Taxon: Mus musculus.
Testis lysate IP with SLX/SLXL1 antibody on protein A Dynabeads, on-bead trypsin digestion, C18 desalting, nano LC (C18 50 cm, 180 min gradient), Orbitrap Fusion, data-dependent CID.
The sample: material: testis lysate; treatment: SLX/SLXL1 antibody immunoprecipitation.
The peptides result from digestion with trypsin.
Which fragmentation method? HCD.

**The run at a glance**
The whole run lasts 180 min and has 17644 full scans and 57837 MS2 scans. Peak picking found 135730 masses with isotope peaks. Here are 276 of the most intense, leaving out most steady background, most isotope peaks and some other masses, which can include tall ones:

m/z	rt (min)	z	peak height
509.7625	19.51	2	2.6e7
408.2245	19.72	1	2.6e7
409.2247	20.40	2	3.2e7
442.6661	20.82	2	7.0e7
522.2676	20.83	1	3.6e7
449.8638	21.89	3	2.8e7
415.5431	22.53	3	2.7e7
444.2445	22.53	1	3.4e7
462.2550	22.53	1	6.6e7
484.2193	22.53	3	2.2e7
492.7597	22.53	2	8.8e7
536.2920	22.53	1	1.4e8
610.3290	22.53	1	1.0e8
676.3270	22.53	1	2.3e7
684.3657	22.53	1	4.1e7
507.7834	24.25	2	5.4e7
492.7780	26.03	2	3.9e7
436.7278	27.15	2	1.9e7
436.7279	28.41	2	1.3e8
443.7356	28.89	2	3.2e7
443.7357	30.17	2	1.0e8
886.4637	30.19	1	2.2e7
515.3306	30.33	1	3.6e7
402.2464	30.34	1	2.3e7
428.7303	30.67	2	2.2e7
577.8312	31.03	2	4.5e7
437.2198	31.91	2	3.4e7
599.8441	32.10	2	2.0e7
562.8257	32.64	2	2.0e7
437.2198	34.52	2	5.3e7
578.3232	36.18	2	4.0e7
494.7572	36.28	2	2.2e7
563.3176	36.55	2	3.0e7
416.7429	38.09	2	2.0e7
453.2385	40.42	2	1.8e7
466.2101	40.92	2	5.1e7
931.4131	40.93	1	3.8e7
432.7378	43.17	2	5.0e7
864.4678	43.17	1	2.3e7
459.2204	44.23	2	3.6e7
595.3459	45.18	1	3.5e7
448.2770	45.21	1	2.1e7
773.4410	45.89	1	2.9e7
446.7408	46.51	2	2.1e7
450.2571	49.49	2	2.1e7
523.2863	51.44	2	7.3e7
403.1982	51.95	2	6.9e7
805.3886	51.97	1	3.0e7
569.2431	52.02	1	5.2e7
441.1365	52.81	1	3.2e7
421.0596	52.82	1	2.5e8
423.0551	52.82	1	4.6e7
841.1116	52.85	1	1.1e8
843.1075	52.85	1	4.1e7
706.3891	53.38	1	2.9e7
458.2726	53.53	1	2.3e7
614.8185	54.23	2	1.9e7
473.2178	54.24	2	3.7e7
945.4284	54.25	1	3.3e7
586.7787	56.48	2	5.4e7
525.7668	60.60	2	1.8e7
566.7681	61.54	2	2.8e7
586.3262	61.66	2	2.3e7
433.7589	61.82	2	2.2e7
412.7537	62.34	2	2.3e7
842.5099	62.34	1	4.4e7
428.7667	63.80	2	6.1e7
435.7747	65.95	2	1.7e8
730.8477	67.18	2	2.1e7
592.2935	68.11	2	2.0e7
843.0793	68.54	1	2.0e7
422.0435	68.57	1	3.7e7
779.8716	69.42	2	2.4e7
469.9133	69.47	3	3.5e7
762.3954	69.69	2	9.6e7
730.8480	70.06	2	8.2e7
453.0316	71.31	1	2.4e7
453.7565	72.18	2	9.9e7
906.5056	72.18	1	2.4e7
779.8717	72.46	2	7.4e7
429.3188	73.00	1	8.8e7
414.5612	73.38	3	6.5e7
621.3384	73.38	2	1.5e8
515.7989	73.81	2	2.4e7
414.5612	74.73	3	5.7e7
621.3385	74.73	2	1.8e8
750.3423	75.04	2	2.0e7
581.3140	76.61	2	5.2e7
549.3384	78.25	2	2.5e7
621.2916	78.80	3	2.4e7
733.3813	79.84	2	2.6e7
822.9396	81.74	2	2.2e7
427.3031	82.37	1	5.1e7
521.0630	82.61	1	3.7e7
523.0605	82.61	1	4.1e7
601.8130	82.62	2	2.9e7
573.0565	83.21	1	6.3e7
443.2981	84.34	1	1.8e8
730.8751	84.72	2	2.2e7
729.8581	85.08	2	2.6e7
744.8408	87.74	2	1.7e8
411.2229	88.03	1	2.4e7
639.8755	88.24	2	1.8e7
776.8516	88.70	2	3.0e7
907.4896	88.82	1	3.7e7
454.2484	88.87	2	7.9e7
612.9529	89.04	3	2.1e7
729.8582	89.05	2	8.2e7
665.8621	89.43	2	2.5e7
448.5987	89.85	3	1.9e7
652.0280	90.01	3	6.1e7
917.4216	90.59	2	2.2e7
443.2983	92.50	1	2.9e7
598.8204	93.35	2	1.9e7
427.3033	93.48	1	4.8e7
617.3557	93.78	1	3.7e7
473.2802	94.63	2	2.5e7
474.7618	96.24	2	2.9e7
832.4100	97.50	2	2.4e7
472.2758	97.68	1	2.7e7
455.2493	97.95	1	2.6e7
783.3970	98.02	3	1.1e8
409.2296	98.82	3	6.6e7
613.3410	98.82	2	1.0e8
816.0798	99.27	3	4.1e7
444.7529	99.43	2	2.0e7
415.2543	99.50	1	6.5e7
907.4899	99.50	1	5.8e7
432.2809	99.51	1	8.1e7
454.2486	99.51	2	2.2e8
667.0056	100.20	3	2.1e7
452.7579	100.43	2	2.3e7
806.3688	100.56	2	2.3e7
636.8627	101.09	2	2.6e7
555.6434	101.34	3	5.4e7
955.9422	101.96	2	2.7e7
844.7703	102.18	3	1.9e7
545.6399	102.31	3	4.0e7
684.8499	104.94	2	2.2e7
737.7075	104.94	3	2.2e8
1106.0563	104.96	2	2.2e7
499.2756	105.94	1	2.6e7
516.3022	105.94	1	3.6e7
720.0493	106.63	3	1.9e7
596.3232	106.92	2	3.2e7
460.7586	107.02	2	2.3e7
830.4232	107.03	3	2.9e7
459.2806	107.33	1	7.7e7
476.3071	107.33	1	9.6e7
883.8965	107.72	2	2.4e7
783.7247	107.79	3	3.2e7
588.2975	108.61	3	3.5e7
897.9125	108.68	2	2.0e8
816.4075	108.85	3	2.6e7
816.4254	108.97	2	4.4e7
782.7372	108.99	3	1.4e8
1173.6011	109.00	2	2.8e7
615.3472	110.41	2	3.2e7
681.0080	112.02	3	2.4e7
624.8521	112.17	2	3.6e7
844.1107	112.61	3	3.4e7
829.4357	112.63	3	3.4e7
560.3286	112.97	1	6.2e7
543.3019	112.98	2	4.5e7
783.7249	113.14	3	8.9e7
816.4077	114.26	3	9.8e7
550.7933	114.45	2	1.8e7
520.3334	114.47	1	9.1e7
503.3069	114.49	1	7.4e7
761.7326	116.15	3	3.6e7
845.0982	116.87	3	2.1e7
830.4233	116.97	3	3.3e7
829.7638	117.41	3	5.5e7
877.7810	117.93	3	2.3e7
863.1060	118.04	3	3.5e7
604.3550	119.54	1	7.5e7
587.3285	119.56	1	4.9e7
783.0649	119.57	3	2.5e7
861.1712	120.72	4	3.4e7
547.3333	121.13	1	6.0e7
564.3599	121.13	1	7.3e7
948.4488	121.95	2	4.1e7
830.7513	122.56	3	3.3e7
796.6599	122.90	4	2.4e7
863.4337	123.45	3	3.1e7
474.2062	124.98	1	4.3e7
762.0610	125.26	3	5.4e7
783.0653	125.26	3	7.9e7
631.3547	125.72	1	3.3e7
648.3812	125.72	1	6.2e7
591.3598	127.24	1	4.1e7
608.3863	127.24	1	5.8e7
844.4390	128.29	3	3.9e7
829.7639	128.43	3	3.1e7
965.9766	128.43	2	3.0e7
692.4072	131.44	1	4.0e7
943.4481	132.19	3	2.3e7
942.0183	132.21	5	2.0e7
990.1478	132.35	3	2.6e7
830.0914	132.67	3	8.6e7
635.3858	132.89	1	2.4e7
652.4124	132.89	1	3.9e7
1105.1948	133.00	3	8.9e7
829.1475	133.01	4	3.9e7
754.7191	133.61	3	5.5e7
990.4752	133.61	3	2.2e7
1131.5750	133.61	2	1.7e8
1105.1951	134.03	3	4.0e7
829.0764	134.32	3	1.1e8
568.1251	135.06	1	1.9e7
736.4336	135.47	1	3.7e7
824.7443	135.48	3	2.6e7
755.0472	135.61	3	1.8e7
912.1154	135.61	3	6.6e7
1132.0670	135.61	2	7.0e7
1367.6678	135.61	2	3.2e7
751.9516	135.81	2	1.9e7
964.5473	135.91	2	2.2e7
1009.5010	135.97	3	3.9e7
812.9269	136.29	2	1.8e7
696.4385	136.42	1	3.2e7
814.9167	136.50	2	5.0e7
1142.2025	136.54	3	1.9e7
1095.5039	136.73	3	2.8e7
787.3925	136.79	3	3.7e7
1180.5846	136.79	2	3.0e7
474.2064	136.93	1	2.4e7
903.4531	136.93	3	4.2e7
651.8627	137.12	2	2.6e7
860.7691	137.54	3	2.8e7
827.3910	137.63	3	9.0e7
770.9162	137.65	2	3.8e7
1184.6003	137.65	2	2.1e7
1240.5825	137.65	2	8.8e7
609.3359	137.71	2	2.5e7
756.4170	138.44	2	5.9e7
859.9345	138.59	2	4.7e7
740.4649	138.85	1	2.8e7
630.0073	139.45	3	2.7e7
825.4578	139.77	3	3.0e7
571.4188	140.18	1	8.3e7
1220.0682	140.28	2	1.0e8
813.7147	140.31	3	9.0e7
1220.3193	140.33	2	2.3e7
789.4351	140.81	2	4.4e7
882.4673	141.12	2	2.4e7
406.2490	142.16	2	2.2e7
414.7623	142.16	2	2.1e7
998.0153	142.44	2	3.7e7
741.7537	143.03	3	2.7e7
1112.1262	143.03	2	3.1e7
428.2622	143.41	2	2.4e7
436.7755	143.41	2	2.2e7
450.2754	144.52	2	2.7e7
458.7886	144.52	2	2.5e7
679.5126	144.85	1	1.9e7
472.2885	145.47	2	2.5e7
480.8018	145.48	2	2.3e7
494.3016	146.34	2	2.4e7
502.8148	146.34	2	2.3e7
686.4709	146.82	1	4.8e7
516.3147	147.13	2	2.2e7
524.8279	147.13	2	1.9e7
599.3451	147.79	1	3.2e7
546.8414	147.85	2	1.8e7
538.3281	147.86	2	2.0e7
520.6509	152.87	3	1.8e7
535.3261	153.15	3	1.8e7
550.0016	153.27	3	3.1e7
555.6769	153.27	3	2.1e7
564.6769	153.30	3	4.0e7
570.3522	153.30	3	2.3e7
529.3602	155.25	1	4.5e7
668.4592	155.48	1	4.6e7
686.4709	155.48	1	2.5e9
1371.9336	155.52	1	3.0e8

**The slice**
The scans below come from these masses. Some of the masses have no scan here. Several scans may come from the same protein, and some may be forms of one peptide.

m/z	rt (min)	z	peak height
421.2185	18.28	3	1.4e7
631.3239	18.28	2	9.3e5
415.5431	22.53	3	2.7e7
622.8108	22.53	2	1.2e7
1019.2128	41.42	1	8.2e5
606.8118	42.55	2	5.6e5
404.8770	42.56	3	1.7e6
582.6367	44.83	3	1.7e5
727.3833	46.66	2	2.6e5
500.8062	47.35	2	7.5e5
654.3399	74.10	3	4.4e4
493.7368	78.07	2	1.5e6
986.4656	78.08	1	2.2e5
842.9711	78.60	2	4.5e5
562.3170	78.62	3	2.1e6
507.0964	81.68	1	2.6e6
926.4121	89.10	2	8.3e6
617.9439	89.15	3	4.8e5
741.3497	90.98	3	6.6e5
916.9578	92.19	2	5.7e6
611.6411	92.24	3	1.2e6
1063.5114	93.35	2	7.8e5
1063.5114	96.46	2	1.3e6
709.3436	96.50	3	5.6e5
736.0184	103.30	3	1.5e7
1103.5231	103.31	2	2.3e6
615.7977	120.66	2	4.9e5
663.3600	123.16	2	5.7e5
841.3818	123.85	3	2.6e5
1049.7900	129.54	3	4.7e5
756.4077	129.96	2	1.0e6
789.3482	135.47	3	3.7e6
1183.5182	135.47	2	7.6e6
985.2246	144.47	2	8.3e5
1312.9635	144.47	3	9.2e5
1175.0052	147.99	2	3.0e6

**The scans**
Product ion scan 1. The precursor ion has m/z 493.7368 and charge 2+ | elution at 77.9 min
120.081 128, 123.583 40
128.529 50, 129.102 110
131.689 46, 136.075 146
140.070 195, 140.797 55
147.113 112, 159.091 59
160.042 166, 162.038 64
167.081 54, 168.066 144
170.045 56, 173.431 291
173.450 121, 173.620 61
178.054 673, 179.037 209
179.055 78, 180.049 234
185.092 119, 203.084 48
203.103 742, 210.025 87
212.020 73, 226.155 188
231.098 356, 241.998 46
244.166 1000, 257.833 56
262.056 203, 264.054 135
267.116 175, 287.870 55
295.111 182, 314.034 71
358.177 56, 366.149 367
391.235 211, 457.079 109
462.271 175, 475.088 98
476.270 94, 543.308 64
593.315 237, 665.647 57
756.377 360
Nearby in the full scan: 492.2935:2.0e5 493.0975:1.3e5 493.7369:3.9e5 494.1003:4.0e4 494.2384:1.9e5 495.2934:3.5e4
Sequence: TEYMAFPK (high, 99%)
Fragment assignments: y1 at 147.113; y2 at 244.166; y3 at 391.235; y4 at 462.271; y5 at 593.315; y6 at 756.377; b2 at 231.098; y1-H2O at 129.102; y2-H2O at 226.155; a2 at 203.103; int(MA) at 203.084; int(YM-CO) at 267.116; int(YM) at 295.111; int(YMA) at 366.149; imm(F) at 120.081; imm(Y) at 136.075

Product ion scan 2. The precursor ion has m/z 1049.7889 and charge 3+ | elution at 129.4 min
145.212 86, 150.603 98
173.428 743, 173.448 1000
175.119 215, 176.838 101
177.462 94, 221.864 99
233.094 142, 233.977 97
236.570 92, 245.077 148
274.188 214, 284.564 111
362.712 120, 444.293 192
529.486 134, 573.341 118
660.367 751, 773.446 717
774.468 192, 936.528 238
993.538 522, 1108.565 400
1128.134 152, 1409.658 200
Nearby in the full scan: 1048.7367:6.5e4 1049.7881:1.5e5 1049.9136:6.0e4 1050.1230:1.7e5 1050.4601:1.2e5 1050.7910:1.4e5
Sequence: TMATWGGSTQC(cam)ALDEEGDEDGYLSEGIVR (fairly high, 90%)
Fragment assignments: y1 at 175.119; y2 at 274.188; y4 at 444.293; y5 at 573.341; y6 at 660.367; y7 at 773.446; y9 at 993.538; y10 at 1108.565; y13 at 1409.658; b2 at 233.094; int(DE) at 245.077

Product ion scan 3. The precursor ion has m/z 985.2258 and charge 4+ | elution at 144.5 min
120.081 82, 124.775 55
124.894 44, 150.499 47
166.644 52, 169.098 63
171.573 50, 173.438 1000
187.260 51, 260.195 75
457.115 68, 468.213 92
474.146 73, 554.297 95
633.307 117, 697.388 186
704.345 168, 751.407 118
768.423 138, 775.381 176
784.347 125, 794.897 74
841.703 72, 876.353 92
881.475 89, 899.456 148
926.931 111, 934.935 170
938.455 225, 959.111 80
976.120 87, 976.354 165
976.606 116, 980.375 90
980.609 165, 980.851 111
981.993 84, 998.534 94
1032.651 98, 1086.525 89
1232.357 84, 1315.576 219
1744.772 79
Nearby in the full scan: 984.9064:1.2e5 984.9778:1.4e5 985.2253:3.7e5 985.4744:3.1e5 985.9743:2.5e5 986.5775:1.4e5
Sequence: QLQDLVAMVQDDDATQVVVPAASNLDDFYAAEEDIK with an M+1 precursor (fairly high, 90%)
Fragment assignments: y2 at 260.195; y5 at 633.307; y6 at 704.345; y7 at 775.381; y8 at 938.455; y11 at 1315.576; y17++ at 934.935; b6 at 697.388; b7 at 768.423; b8 at 899.456; b9 at 998.534; b4-NH3 at 468.213; b7-NH3 at 751.407; int(QDDD) at 474.146; int(PAASNL) at 554.297; imm(F) at 120.081

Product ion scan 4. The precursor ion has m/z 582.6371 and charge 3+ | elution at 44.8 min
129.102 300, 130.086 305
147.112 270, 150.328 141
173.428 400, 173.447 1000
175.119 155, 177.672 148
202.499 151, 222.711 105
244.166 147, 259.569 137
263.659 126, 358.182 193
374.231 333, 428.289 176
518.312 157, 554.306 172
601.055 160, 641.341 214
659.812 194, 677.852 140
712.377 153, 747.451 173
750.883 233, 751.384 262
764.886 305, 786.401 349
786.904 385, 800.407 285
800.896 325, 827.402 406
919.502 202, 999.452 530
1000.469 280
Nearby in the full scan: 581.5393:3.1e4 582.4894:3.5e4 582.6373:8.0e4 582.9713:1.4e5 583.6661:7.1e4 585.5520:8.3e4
Sequence: SNRPVSADGN(deam)YRPLAK (high, 99%)
Fragment assignments: y1 at 147.112; y4 at 428.289; y6 at 747.451; y6++ at 374.231; y8 at 919.502; b3 at 358.182; b5 at 554.306; b6 at 641.341; b7 at 712.377; b8 at 827.402; b10 at 999.452; b12++ at 659.812; b14++ at 764.886; b15++ at 800.407; y1-H2O at 129.102; y1-NH3 at 130.086

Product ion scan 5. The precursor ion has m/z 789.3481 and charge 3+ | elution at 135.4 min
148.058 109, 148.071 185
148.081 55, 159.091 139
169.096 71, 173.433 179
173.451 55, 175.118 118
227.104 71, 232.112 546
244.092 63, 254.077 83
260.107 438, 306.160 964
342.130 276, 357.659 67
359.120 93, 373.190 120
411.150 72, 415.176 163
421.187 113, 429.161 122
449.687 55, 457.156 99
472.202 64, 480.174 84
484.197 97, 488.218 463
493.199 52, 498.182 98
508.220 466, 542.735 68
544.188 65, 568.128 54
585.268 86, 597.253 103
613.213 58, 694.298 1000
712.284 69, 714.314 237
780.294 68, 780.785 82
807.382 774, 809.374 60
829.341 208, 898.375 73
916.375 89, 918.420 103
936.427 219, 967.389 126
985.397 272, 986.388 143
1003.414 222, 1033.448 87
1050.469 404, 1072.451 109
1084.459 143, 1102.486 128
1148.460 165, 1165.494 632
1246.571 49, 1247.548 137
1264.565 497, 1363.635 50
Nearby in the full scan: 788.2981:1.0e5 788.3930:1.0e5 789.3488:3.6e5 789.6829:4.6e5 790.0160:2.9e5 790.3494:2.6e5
Sequence: C(cam)VIDPEDSSVVDNELWSDMR (high, 99%)
Fragment assignments: y1 at 175.118; y2 at 306.160; y3 at 421.187; y4 at 508.220; y5 at 694.298; y6 at 807.382; y7 at 936.427; y8 at 1050.469; y9 at 1165.494; y10 at 1264.565; y11 at 1363.635; b2 at 260.107; b3 at 373.190; b4 at 488.218; b5 at 585.268; b6 at 714.314; b7 at 829.341; b8 at 916.375; b9 at 1003.414; y7-H2O at 918.420; y8-NH3 at 1033.448; y9-NH3 at 1148.460; y10-NH3 at 1247.548; b9-H2O at 985.397; b10-H2O at 1084.459; a2 at 232.112; int(PE) at 227.104; int(NE) at 244.092; int(DPE) at 342.130; int(DNE) at 359.120; int(PEDS) at 429.161; int(DPED) at 457.156; int(DNEL) at 472.202; imm(W) at 159.091

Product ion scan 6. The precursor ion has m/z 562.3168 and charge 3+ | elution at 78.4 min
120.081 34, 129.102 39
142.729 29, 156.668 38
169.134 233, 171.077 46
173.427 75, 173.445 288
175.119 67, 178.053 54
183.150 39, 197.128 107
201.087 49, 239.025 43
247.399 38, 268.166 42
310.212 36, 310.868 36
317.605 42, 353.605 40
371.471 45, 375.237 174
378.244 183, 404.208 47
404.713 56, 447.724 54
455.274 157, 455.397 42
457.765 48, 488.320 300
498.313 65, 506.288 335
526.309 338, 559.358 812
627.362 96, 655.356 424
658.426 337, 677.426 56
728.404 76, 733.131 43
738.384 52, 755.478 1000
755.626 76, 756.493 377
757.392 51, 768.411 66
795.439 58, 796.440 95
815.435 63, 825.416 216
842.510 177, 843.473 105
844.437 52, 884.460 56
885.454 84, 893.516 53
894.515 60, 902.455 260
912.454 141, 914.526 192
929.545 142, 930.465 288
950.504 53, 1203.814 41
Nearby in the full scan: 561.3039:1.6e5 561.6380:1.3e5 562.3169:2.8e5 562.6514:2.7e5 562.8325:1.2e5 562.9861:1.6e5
Sequence: RQGLAETSSPVAISLR (high, 99%)
Fragment assignments: y1 at 175.119; y3 at 375.237; y4 at 488.320; y5 at 559.358; y6 at 658.426; y7 at 755.478; y7++ at 378.244; y8 at 842.510; y9 at 929.545; b4 at 455.274; b5 at 526.309; b6 at 655.356; b9 at 930.465; b8-H2O at 825.416; b9-H2O at 912.454; a5 at 498.313; a6 at 627.362; int(PV-CO) at 169.134; int(PV) at 197.128; int(AE) at 201.087; int(PVA) at 268.166

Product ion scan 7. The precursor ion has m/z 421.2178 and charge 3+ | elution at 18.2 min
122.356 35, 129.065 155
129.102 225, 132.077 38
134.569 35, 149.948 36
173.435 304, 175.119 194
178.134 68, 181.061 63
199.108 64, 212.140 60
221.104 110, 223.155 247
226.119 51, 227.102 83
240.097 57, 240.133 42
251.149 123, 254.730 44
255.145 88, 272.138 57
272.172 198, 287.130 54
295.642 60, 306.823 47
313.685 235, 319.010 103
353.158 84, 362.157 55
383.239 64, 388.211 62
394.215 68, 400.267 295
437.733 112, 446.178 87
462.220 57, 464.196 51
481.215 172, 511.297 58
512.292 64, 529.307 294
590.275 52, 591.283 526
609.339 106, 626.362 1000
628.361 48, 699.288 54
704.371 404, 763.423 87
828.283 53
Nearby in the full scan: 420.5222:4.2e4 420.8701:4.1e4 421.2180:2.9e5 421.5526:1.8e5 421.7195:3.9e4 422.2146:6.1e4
Sequence: QQNQHPEKPR (high, 99%)
Fragment assignments: y1 at 175.119; y2 at 272.172; y3 at 400.267; y4 at 529.307; y5 at 626.362; y5++ at 313.685; y6 at 763.423; y2-NH3 at 255.145; y3-NH3 at 383.239; y4-H2O at 511.297; y5-NH3 at 609.339; y7-NH3++ at 437.733; b2-NH3 at 240.097; b3-H2O at 353.158; b4-H2O at 481.215; int(PE-CO) at 199.108; int(PE) at 227.102

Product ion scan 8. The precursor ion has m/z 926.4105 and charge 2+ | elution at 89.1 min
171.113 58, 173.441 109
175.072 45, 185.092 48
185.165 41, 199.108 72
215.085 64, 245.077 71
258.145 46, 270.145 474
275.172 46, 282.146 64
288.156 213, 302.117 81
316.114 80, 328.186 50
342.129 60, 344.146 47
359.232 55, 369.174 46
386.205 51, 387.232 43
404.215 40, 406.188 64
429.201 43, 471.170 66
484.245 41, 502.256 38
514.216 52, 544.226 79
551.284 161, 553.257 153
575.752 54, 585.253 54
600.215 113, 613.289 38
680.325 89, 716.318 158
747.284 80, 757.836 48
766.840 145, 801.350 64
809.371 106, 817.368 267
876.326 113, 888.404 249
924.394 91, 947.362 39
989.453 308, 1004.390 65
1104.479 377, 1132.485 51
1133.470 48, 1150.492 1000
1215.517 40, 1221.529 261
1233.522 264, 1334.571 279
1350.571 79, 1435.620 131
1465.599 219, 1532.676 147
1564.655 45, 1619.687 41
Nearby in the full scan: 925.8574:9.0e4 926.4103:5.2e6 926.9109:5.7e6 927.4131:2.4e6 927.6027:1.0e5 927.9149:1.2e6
Sequence: SSLVDEAPEDEEFEQK (high, 99%)
Fragment assignments: y2 at 275.172; y3 at 404.215; y4 at 551.284; y5 at 680.325; y6 at 809.371; y7 at 924.394; y9 at 1150.492; y9++ at 575.752; y10 at 1221.529; y11 at 1350.571; y12 at 1465.599; y13 at 1564.655; b2 at 175.072; b3 at 288.156; b5 at 502.256; y2-NH3 at 258.145; y3-H2O at 386.205; y9-H2O at 1132.485; y9-NH3 at 1133.470; b3-H2O at 270.145; b5-H2O at 484.245; b6-H2O at 613.289; int(DE) at 245.077; int(DEA) at 316.114; int(LVD) at 328.186; int(PED) at 342.129; int(VDE) at 344.146; int(PEDE) at 471.170; int(PEDEE) at 600.215; int(PEDEEF) at 747.284

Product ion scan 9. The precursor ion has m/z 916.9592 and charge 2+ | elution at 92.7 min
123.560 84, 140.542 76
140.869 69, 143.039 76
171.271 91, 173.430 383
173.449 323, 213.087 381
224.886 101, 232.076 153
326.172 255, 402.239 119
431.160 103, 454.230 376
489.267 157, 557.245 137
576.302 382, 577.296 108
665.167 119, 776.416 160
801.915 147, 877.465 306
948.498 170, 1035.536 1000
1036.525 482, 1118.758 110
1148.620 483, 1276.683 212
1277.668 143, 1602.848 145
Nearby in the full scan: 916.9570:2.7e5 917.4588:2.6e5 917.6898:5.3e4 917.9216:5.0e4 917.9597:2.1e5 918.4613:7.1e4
Sequence: AC(cam)PDLQLSATSISSGPTK (high, 99%)
Fragment assignments: y4 at 402.239; y5 at 489.267; y6 at 576.302; y8 at 776.416; y9 at 877.465; y10 at 948.498; y11 at 1035.536; y12 at 1148.620; y13 at 1276.683; b2 at 232.076; b5 at 557.245; int(PD) at 213.087; int(PDL) at 326.172; int(PDLQ) at 454.230

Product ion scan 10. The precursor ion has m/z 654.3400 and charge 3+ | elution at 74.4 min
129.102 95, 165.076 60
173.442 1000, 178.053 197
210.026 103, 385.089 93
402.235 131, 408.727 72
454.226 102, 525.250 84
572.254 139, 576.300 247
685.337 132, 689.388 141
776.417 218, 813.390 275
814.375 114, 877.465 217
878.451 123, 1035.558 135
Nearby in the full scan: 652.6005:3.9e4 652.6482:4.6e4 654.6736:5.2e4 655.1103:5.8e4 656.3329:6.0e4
Against scan 9, this peptide measures about 128.09 Da heavier. Recurring here: that scan's y4, y6, y8 and y9. Moved by the same mass: scan 9's b5 to 685.337 (b6 here).
Sequence: KAC(cam)PDLQLSATSISSGPTK (fairly high, 90%)
Fragment assignments: y4 at 402.235; y6 at 576.300; y7 at 689.388; y8 at 776.417; y9 at 877.465; b5 at 572.254; b6 at 685.337; b7 at 813.390; y1-H2O at 129.102

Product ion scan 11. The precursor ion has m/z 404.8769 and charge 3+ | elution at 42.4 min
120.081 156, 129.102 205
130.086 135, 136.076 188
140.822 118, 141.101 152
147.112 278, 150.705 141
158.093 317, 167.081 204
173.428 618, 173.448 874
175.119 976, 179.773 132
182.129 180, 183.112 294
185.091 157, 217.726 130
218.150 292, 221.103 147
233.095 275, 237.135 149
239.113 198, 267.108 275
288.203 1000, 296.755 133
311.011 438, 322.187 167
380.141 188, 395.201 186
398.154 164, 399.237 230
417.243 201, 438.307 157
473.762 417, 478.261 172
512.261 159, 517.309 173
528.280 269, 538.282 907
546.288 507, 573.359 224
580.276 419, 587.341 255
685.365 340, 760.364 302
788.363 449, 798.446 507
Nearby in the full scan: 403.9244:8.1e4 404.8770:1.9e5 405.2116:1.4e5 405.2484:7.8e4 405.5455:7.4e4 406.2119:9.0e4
Sequence: HEMLREELR (high, 99%)
Fragment assignments: y1 at 175.119; y2 at 288.203; y3 at 417.243; y4 at 546.288; y7++ at 473.762; y8++ at 538.282; b2 at 267.108; y1-NH3 at 158.093; y3-H2O at 399.237; y4-H2O at 528.280; y5-NH3 at 685.365; y6-NH3 at 798.446; b3-H2O at 380.141; a2 at 239.113

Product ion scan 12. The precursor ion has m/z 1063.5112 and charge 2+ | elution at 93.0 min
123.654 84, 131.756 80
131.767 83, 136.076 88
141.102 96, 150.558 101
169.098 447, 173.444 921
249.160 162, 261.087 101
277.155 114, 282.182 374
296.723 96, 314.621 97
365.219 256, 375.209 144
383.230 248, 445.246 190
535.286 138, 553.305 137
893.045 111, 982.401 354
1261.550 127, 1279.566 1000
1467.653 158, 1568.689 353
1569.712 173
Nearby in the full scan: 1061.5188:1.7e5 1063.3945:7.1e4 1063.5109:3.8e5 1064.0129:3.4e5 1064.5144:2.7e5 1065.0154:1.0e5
Sequence: YLPAITSTPTVNEN(deam)DSSTSK (low, 45%); alternatively YLPAITSTPTVN(deam)ENDSSTSK (low, 40%); alternatively other (very low, 15%)
Too few site-determining ions to place the modification firmly.
Fragment assignments, assuming the first: y9 at 982.401; y12 at 1279.566; y14 at 1467.653; y15 at 1568.689; b2 at 277.155; b4 at 445.246; y12-H2O at 1261.550; a2 at 249.160; int(PA-CO) at 141.102; int(PA) at 169.098; int(LPA) at 282.182; int(PAIT) at 383.230; imm(Y) at 136.076

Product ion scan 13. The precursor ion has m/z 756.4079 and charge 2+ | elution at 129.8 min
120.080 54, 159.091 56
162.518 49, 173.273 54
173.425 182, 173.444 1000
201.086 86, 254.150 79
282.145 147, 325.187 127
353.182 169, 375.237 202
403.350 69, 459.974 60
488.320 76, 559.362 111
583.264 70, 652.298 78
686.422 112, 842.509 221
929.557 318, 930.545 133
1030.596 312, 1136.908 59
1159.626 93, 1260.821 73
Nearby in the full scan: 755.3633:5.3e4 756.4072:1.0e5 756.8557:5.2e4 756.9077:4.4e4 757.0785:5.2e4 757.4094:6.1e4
Against scan 6, this peptide measures about 173.13 Da lighter. Recurring here: scan 6's y3, y4, y5, y8 and y9. Shifted by that mass: that scan's b4 to 282.145 (b3 here), b5 to 353.182 (b4 here).
Sequence: (pyro)-QGLAETSSPVAISLR (high, 99%)
Fragment assignments: y3 at 375.237; y4 at 488.320; y5 at 559.362; y8 at 842.509; y9 at 929.557; y10 at 1030.596; y11 at 1159.626; b3 at 282.145; b4 at 353.182; b6 at 583.264; b7-H2O at 652.298; a3 at 254.150; a4 at 325.187; int(AE) at 201.086

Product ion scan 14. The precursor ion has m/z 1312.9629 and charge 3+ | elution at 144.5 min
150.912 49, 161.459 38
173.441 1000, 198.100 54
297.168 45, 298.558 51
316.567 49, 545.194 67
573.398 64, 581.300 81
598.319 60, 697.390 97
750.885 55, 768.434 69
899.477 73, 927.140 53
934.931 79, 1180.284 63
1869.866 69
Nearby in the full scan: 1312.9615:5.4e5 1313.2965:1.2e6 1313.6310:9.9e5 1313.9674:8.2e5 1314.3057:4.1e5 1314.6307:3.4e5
Sequence: QLQDLVAMVQDDDATQVVVPAASNLDDFYAAEEDIK (low, 60%); alternatively other (low, 40%)
Fragment assignments: y17++ at 934.931; b5 at 598.319; b6 at 697.390; b7 at 768.434; b8 at 899.477; b5-NH3 at 581.300

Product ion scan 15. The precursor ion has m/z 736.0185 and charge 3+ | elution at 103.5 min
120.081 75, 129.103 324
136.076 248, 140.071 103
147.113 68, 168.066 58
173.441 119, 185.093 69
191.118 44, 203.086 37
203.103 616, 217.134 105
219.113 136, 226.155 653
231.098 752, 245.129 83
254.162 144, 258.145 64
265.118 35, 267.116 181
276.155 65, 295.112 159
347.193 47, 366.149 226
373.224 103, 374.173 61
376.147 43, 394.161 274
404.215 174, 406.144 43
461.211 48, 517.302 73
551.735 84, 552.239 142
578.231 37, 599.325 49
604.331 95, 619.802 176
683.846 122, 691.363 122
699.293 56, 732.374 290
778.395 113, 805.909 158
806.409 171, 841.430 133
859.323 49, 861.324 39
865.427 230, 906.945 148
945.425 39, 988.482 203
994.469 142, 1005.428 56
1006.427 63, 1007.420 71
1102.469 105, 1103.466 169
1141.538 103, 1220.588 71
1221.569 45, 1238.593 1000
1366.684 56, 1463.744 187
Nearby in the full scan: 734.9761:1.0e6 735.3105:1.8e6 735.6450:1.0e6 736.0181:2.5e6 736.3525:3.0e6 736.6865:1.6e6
Relative to scan 1, this peptide measures about 1219.57 Da heavier. The peaks in common include scan 1's b2 and y1. Moved by the same mass: scan 1's y2 to 1463.744 (y14 here).
Sequence: TEYMAFPKPFESSSSLGAEK (high, 99%)
Fragment assignments: y1 at 147.113; y2 at 276.155; y3 at 347.193; y4 at 404.215; y5 at 517.302; y6 at 604.331; y7 at 691.363; y8 at 778.395; y9 at 865.427; y10 at 994.469; y11 at 1141.538; y12 at 1238.593; y12++ at 619.802; y13 at 1366.684; y13++ at 683.846; y14 at 1463.744; y14++ at 732.374; y15++ at 805.909; y16++ at 841.430; y17++ at 906.945; y18++ at 988.482; b2 at 231.098; b3 at 394.161; y1-H2O at 129.103; y2-H2O at 258.145; y12-H2O at 1220.588; y12-NH3 at 1221.569; b3-H2O at 376.147; b5-H2O at 578.231; a2 at 203.103; int(AF-CO) at 191.118; int(MA) at 203.086; int(FP-CO) at 217.134; int(AF) at 219.113; int(PK) at 226.155; int(FP) at 245.129; int(YM-CO) at 267.116; int(YM) at 295.112; int(YMA) at 366.149; int(FPK) at 373.224; int(PFE) at 374.173; imm(F) at 120.081; imm(Y) at 136.076; y15++ 13C at 806.409

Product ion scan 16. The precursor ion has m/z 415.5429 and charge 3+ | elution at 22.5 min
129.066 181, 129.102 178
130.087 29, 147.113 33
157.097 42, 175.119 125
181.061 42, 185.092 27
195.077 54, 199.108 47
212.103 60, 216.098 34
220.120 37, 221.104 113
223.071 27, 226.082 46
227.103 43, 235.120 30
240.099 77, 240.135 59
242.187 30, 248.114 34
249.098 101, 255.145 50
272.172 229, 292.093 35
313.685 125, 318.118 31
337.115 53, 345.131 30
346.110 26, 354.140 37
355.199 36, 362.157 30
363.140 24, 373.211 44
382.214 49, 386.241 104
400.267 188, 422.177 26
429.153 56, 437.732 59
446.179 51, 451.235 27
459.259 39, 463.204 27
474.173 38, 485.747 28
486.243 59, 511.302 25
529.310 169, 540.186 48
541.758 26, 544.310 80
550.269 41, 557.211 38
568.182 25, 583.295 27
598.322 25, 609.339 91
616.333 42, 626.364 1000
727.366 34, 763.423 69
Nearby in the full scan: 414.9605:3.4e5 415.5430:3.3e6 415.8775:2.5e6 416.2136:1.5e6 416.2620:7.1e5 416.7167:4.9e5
Against scan 7, this peptide measures about 17.02 Da lighter. Recurring here: that scan's y1, y2, y3, y4, y5, y5++ and y6.
Sequence: (pyro)-QQNQHPEKPR (high, 99%)
Fragment assignments: y1 at 175.119; y2 at 272.172; y3 at 400.267; y4 at 529.310; y5 at 626.364; y5++ at 313.685; y6 at 763.423; y6++ at 382.214; b2 at 240.099; b3 at 354.140; y2-NH3 at 255.145; y4-H2O at 511.302; y5-NH3 at 609.339; y6-H2O++ at 373.211; y7-NH3++ at 437.732; b2-NH3 at 223.071; b3-NH3 at 337.115; a2 at 212.103; int(PE-CO) at 199.108; int(PE) at 227.103; int(HP) at 235.120; int(PEK) at 355.199

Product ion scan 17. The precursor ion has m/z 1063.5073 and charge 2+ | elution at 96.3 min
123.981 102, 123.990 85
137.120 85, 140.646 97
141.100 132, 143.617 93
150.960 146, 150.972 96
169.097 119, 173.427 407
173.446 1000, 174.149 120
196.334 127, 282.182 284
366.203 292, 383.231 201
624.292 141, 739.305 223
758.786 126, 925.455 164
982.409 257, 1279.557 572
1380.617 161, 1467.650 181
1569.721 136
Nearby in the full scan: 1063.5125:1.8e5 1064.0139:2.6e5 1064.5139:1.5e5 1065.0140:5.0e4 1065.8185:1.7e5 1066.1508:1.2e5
Sequence: YLPAITSTPTVNEN(deam)DSSTSK (fairly high, 85%); alternatively other (very low, 15%)
Fragment assignments: y6 at 624.292; y7 at 739.305; y9 at 982.409; y12 at 1279.557; y13 at 1380.617; y14 at 1467.650; y18++ at 925.455; int(LPA) at 282.182; int(PAIT) at 383.231

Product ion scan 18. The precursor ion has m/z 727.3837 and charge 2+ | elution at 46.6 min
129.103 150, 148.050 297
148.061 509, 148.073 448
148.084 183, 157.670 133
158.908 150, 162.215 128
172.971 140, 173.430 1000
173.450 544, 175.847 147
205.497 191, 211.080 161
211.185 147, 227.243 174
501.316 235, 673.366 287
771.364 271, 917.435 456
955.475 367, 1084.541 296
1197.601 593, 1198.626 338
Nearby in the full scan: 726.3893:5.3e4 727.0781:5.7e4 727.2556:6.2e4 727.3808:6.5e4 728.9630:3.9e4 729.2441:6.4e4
Sequence: KQLEALMAEHQR (fairly high, 90%)
Fragment assignments: y6 at 771.364; y8 at 955.475; y9 at 1084.541; y10 at 1197.601

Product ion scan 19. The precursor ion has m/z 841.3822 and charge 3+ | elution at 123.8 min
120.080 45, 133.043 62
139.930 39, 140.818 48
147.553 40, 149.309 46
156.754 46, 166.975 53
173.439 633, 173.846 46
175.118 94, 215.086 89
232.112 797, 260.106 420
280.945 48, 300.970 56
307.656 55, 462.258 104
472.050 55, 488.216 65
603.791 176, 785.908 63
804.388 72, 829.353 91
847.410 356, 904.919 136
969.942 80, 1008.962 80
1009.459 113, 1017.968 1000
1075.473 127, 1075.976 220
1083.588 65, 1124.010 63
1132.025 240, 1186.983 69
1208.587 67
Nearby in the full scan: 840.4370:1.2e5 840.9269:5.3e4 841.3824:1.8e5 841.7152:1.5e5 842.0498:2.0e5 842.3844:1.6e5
Relative to scan 5, the neutral mass is about 156.10 Da heavier. Shared peaks include scan 5's b2, b4, b7 and y1. Shifted by that mass: that scan's y2 to 462.258 (y3 here).
Sequence: C(cam)VIDPEDSSVVDNELWSDMRR (fairly high, 90%)
Fragment assignments: y1 at 175.118; y3 at 462.258; y9++ at 603.791; y14++ at 847.410; y15++ at 904.919; y17++ at 1017.968; y18++ at 1075.473; y19++ at 1132.025; b2 at 260.106; b4 at 488.216; b7 at 829.353; y17-H2O++ at 1008.962; y17-NH3++ at 1009.459; a1 at 133.043; a2 at 232.112; y18++ 13C at 1075.976

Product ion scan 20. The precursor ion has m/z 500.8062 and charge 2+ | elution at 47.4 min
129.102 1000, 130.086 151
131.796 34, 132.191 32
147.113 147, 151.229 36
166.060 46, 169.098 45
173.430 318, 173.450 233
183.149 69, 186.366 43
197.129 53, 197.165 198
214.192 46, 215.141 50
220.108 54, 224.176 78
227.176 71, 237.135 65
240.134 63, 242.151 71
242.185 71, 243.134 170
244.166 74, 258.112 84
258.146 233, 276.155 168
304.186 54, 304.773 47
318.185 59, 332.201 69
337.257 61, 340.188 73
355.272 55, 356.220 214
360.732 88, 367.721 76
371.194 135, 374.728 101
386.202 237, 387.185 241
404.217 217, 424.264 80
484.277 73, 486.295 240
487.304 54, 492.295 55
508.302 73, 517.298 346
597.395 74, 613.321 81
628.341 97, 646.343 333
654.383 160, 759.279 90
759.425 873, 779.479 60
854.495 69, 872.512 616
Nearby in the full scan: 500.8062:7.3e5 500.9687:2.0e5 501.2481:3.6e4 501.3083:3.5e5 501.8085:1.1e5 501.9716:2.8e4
Sequence: KLIEIQEK (high, 99%)
Fragment assignments: y1 at 147.113; y2 at 276.155; y3 at 404.217; y4 at 517.298; y5 at 646.343; y6 at 759.425; y7 at 872.512; b2 at 242.185; b3 at 355.272; b5 at 597.395; b7 at 854.495; y1-H2O at 129.102; y1-NH3 at 130.086; y2-H2O at 258.146; y3-H2O at 386.202; y3-NH3 at 387.185; y5-H2O at 628.341; b2-H2O at 224.176; b3-H2O at 337.257; a2 at 214.192; parent-NH3++ at 492.295; int(IE-CO) at 215.141; int(LI) at 227.176; int(IQ) at 242.151; int(IE) at 243.134; int(LIE) at 356.220; int(EIQ) at 371.194; int(IEIQ) at 484.277

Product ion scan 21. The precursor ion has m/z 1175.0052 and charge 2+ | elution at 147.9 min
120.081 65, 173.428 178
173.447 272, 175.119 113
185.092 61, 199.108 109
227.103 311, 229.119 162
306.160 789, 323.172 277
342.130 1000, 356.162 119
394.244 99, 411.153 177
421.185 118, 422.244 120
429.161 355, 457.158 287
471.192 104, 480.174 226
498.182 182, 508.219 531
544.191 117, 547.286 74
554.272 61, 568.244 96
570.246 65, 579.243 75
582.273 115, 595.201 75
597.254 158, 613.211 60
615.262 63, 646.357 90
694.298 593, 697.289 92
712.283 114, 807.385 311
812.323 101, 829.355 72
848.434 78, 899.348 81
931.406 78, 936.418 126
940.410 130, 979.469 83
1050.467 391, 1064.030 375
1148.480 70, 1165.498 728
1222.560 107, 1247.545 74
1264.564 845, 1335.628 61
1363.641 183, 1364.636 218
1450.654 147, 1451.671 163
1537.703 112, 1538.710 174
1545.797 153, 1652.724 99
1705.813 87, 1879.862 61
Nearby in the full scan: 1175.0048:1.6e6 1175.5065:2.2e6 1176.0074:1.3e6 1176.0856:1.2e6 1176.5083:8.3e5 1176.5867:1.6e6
Against scan 5, the neutral mass is about 17.03 Da lighter. The peaks in common include that scan's y4, y5, y6, y7, y8, y9, y10 and y11. Shifted by that mass: scan 5's b3 to 356.162, b4 to 471.192, b5 to 568.244, b6 to 697.289, b7 to 812.323.
Sequence: C(pyrocam)VIDPEDSSVVDNELWSDMR (medium, 70%); alternatively other (very low, 30%)
Fragment assignments: y1 at 175.119; y2 at 306.160; y3 at 421.185; y4 at 508.219; y5 at 694.298; y6 at 807.385; y7 at 936.418; y8 at 1050.467; y9 at 1165.498; y10 at 1264.564; y11 at 1363.641; y12 at 1450.654; y13 at 1537.703; y14 at 1652.724; b3 at 356.162; b4 at 471.192; b5 at 568.244; b6 at 697.289; b7 at 812.323; b8 at 899.348; y9-NH3 at 1148.480; y10-NH3 at 1247.545; y16-NH3++ at 931.406; int(PE-CO) at 199.108; int(PE) at 227.103; int(ID) at 229.119; int(DPE) at 342.130; int(PEDS) at 429.161; int(DPED) at 457.158; int(PEDSSV) at 615.262; y11 13C at 1364.636; y13 13C at 1538.710

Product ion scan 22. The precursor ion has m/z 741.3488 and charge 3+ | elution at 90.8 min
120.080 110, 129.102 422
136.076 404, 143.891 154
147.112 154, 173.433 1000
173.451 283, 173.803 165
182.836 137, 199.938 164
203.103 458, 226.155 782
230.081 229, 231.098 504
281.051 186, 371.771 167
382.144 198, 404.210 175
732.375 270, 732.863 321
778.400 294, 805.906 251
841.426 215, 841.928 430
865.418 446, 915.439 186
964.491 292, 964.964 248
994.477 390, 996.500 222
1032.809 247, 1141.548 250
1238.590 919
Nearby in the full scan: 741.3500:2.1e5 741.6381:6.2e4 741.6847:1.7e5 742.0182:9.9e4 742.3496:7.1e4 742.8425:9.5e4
Against scan 15, this peptide measures about 15.99 Da heavier. The peaks in common include that scan's y8, y9, y10, y11, y12, y14++, y15++ and y16++.
Sequence: TEYM(ox)AFPKPFESSSSLGAEK (high, 99%)
Fragment assignments: y1 at 147.112; y4 at 404.210; y8 at 778.400; y9 at 865.418; y10 at 994.477; y11 at 1141.548; y12 at 1238.590; y14++ at 732.375; y15++ at 805.906; y16++ at 841.426; b2 at 231.098; y1-H2O at 129.102; a2 at 203.103; int(PK) at 226.155; int(YM(ox)A) at 382.144; imm(F) at 120.080; imm(Y) at 136.076; y16++ 13C at 841.928

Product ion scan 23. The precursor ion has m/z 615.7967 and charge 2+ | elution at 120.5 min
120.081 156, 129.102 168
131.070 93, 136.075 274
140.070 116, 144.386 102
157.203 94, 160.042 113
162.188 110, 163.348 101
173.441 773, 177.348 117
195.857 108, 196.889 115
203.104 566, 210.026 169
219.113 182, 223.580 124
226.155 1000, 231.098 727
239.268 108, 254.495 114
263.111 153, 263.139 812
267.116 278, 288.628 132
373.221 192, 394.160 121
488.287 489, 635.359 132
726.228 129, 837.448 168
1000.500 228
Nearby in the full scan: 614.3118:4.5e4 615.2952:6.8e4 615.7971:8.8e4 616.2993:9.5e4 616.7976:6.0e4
Relative to scan 1, the neutral mass is about 244.12 Da heavier. The peaks in common include scan 1's b2. Shifted by that mass: scan 1's y2 to 488.287 (y4 here), y3 to 635.359 (y5 here), y6 to 1000.500 (y8 here).
Sequence: TEYMAFPKPF (high, 99%)
Fragment assignments: y2 at 263.139; y4 at 488.287; y5 at 635.359; y8 at 1000.500; b2 at 231.098; b3 at 394.160; y3-H2O at 373.221; a2 at 203.104; int(AF) at 219.113; int(PK) at 226.155; imm(F) at 120.081; imm(Y) at 136.075

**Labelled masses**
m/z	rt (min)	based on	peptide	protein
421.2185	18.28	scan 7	QQNQHPEKPR	Pcm1
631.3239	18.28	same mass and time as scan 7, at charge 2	QQNQHPEKPR	Pcm1
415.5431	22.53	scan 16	(pyro)-QQNQHPEKPR	Pcm1
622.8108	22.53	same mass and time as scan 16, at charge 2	(pyro)-QQNQHPEKPR	Pcm1
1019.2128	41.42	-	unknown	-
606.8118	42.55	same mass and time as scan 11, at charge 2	HEMLREELR	Pcm1
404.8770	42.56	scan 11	HEMLREELR	Pcm1
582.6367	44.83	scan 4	SNRPVSADGN(deam)YRPLAK	Pcm1
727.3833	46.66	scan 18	KQLEALMAEHQR	Pcm1
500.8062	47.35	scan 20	KLIEIQEK	Pcm1
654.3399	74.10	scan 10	KAC(cam)PDLQLSATSISSGPTK	Pcm1
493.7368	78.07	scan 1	TEYMAFPK	Pcm1
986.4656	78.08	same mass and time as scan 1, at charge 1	TEYMAFPK	Pcm1
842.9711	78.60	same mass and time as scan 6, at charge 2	RQGLAETSSPVAISLR	Pcm1
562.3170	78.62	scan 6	RQGLAETSSPVAISLR	Pcm1
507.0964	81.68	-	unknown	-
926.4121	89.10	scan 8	SSLVDEAPEDEEFEQK	Pcm1
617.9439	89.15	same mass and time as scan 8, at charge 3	SSLVDEAPEDEEFEQK	Pcm1
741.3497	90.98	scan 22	TEYM(ox)AFPKPFESSSSLGAEK	Pcm1
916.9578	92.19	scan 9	AC(cam)PDLQLSATSISSGPTK	Pcm1
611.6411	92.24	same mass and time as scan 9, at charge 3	AC(cam)PDLQLSATSISSGPTK	Pcm1
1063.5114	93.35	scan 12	YLPAITSTPTVNEN(deam)DSSTSK (site uncertain)	Pcm1
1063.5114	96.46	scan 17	YLPAITSTPTVNEN(deam)DSSTSK	Pcm1
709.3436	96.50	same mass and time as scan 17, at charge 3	YLPAITSTPTVNEN(deam)DSSTSK	Pcm1
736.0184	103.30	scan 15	TEYMAFPKPFESSSSLGAEK	Pcm1
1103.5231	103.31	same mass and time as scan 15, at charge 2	TEYMAFPKPFESSSSLGAEK	Pcm1
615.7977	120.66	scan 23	TEYMAFPKPF	Pcm1
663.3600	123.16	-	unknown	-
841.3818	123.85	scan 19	C(cam)VIDPEDSSVVDNELWSDMRR	Pcm1
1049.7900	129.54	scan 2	TMATWGGSTQC(cam)ALDEEGDEDGYLSEGIVR	Pcm1
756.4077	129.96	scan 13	(pyro)-QGLAETSSPVAISLR	Pcm1
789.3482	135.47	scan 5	C(cam)VIDPEDSSVVDNELWSDMR	Pcm1
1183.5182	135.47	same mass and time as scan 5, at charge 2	C(cam)VIDPEDSSVVDNELWSDMR	Pcm1
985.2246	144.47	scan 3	QLQDLVAMVQDDDATQVVVPAASNLDDFYAAEEDIK with an M+1 precursor	Pcm1
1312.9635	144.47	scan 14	QLQDLVAMVQDDDATQVVVPAASNLDDFYAAEEDIK (uncertain)	Pcm1, if the peptide is right
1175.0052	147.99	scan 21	C(pyrocam)VIDPEDSSVVDNELWSDMR (uncertain)	Pcm1, if the peptide is right

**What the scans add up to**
- Scans 1, 2, 3, 4, 5, 6, 7, 8, 9, 10, 11, 12, 13, 15, 16, 17, 18, 19, 20, 22 and 23: 18 peptides of Pericentriolar material 1 protein (Pcm1, Q9R0L6). These scans cover residues 644-659, 672-707, 753-760, 766-784, 786-835, 839-866, 884-912, 952-967, 1082-1091 and 1171-1190 of its 2025 residues. Scans 14 and 21 may belong here too.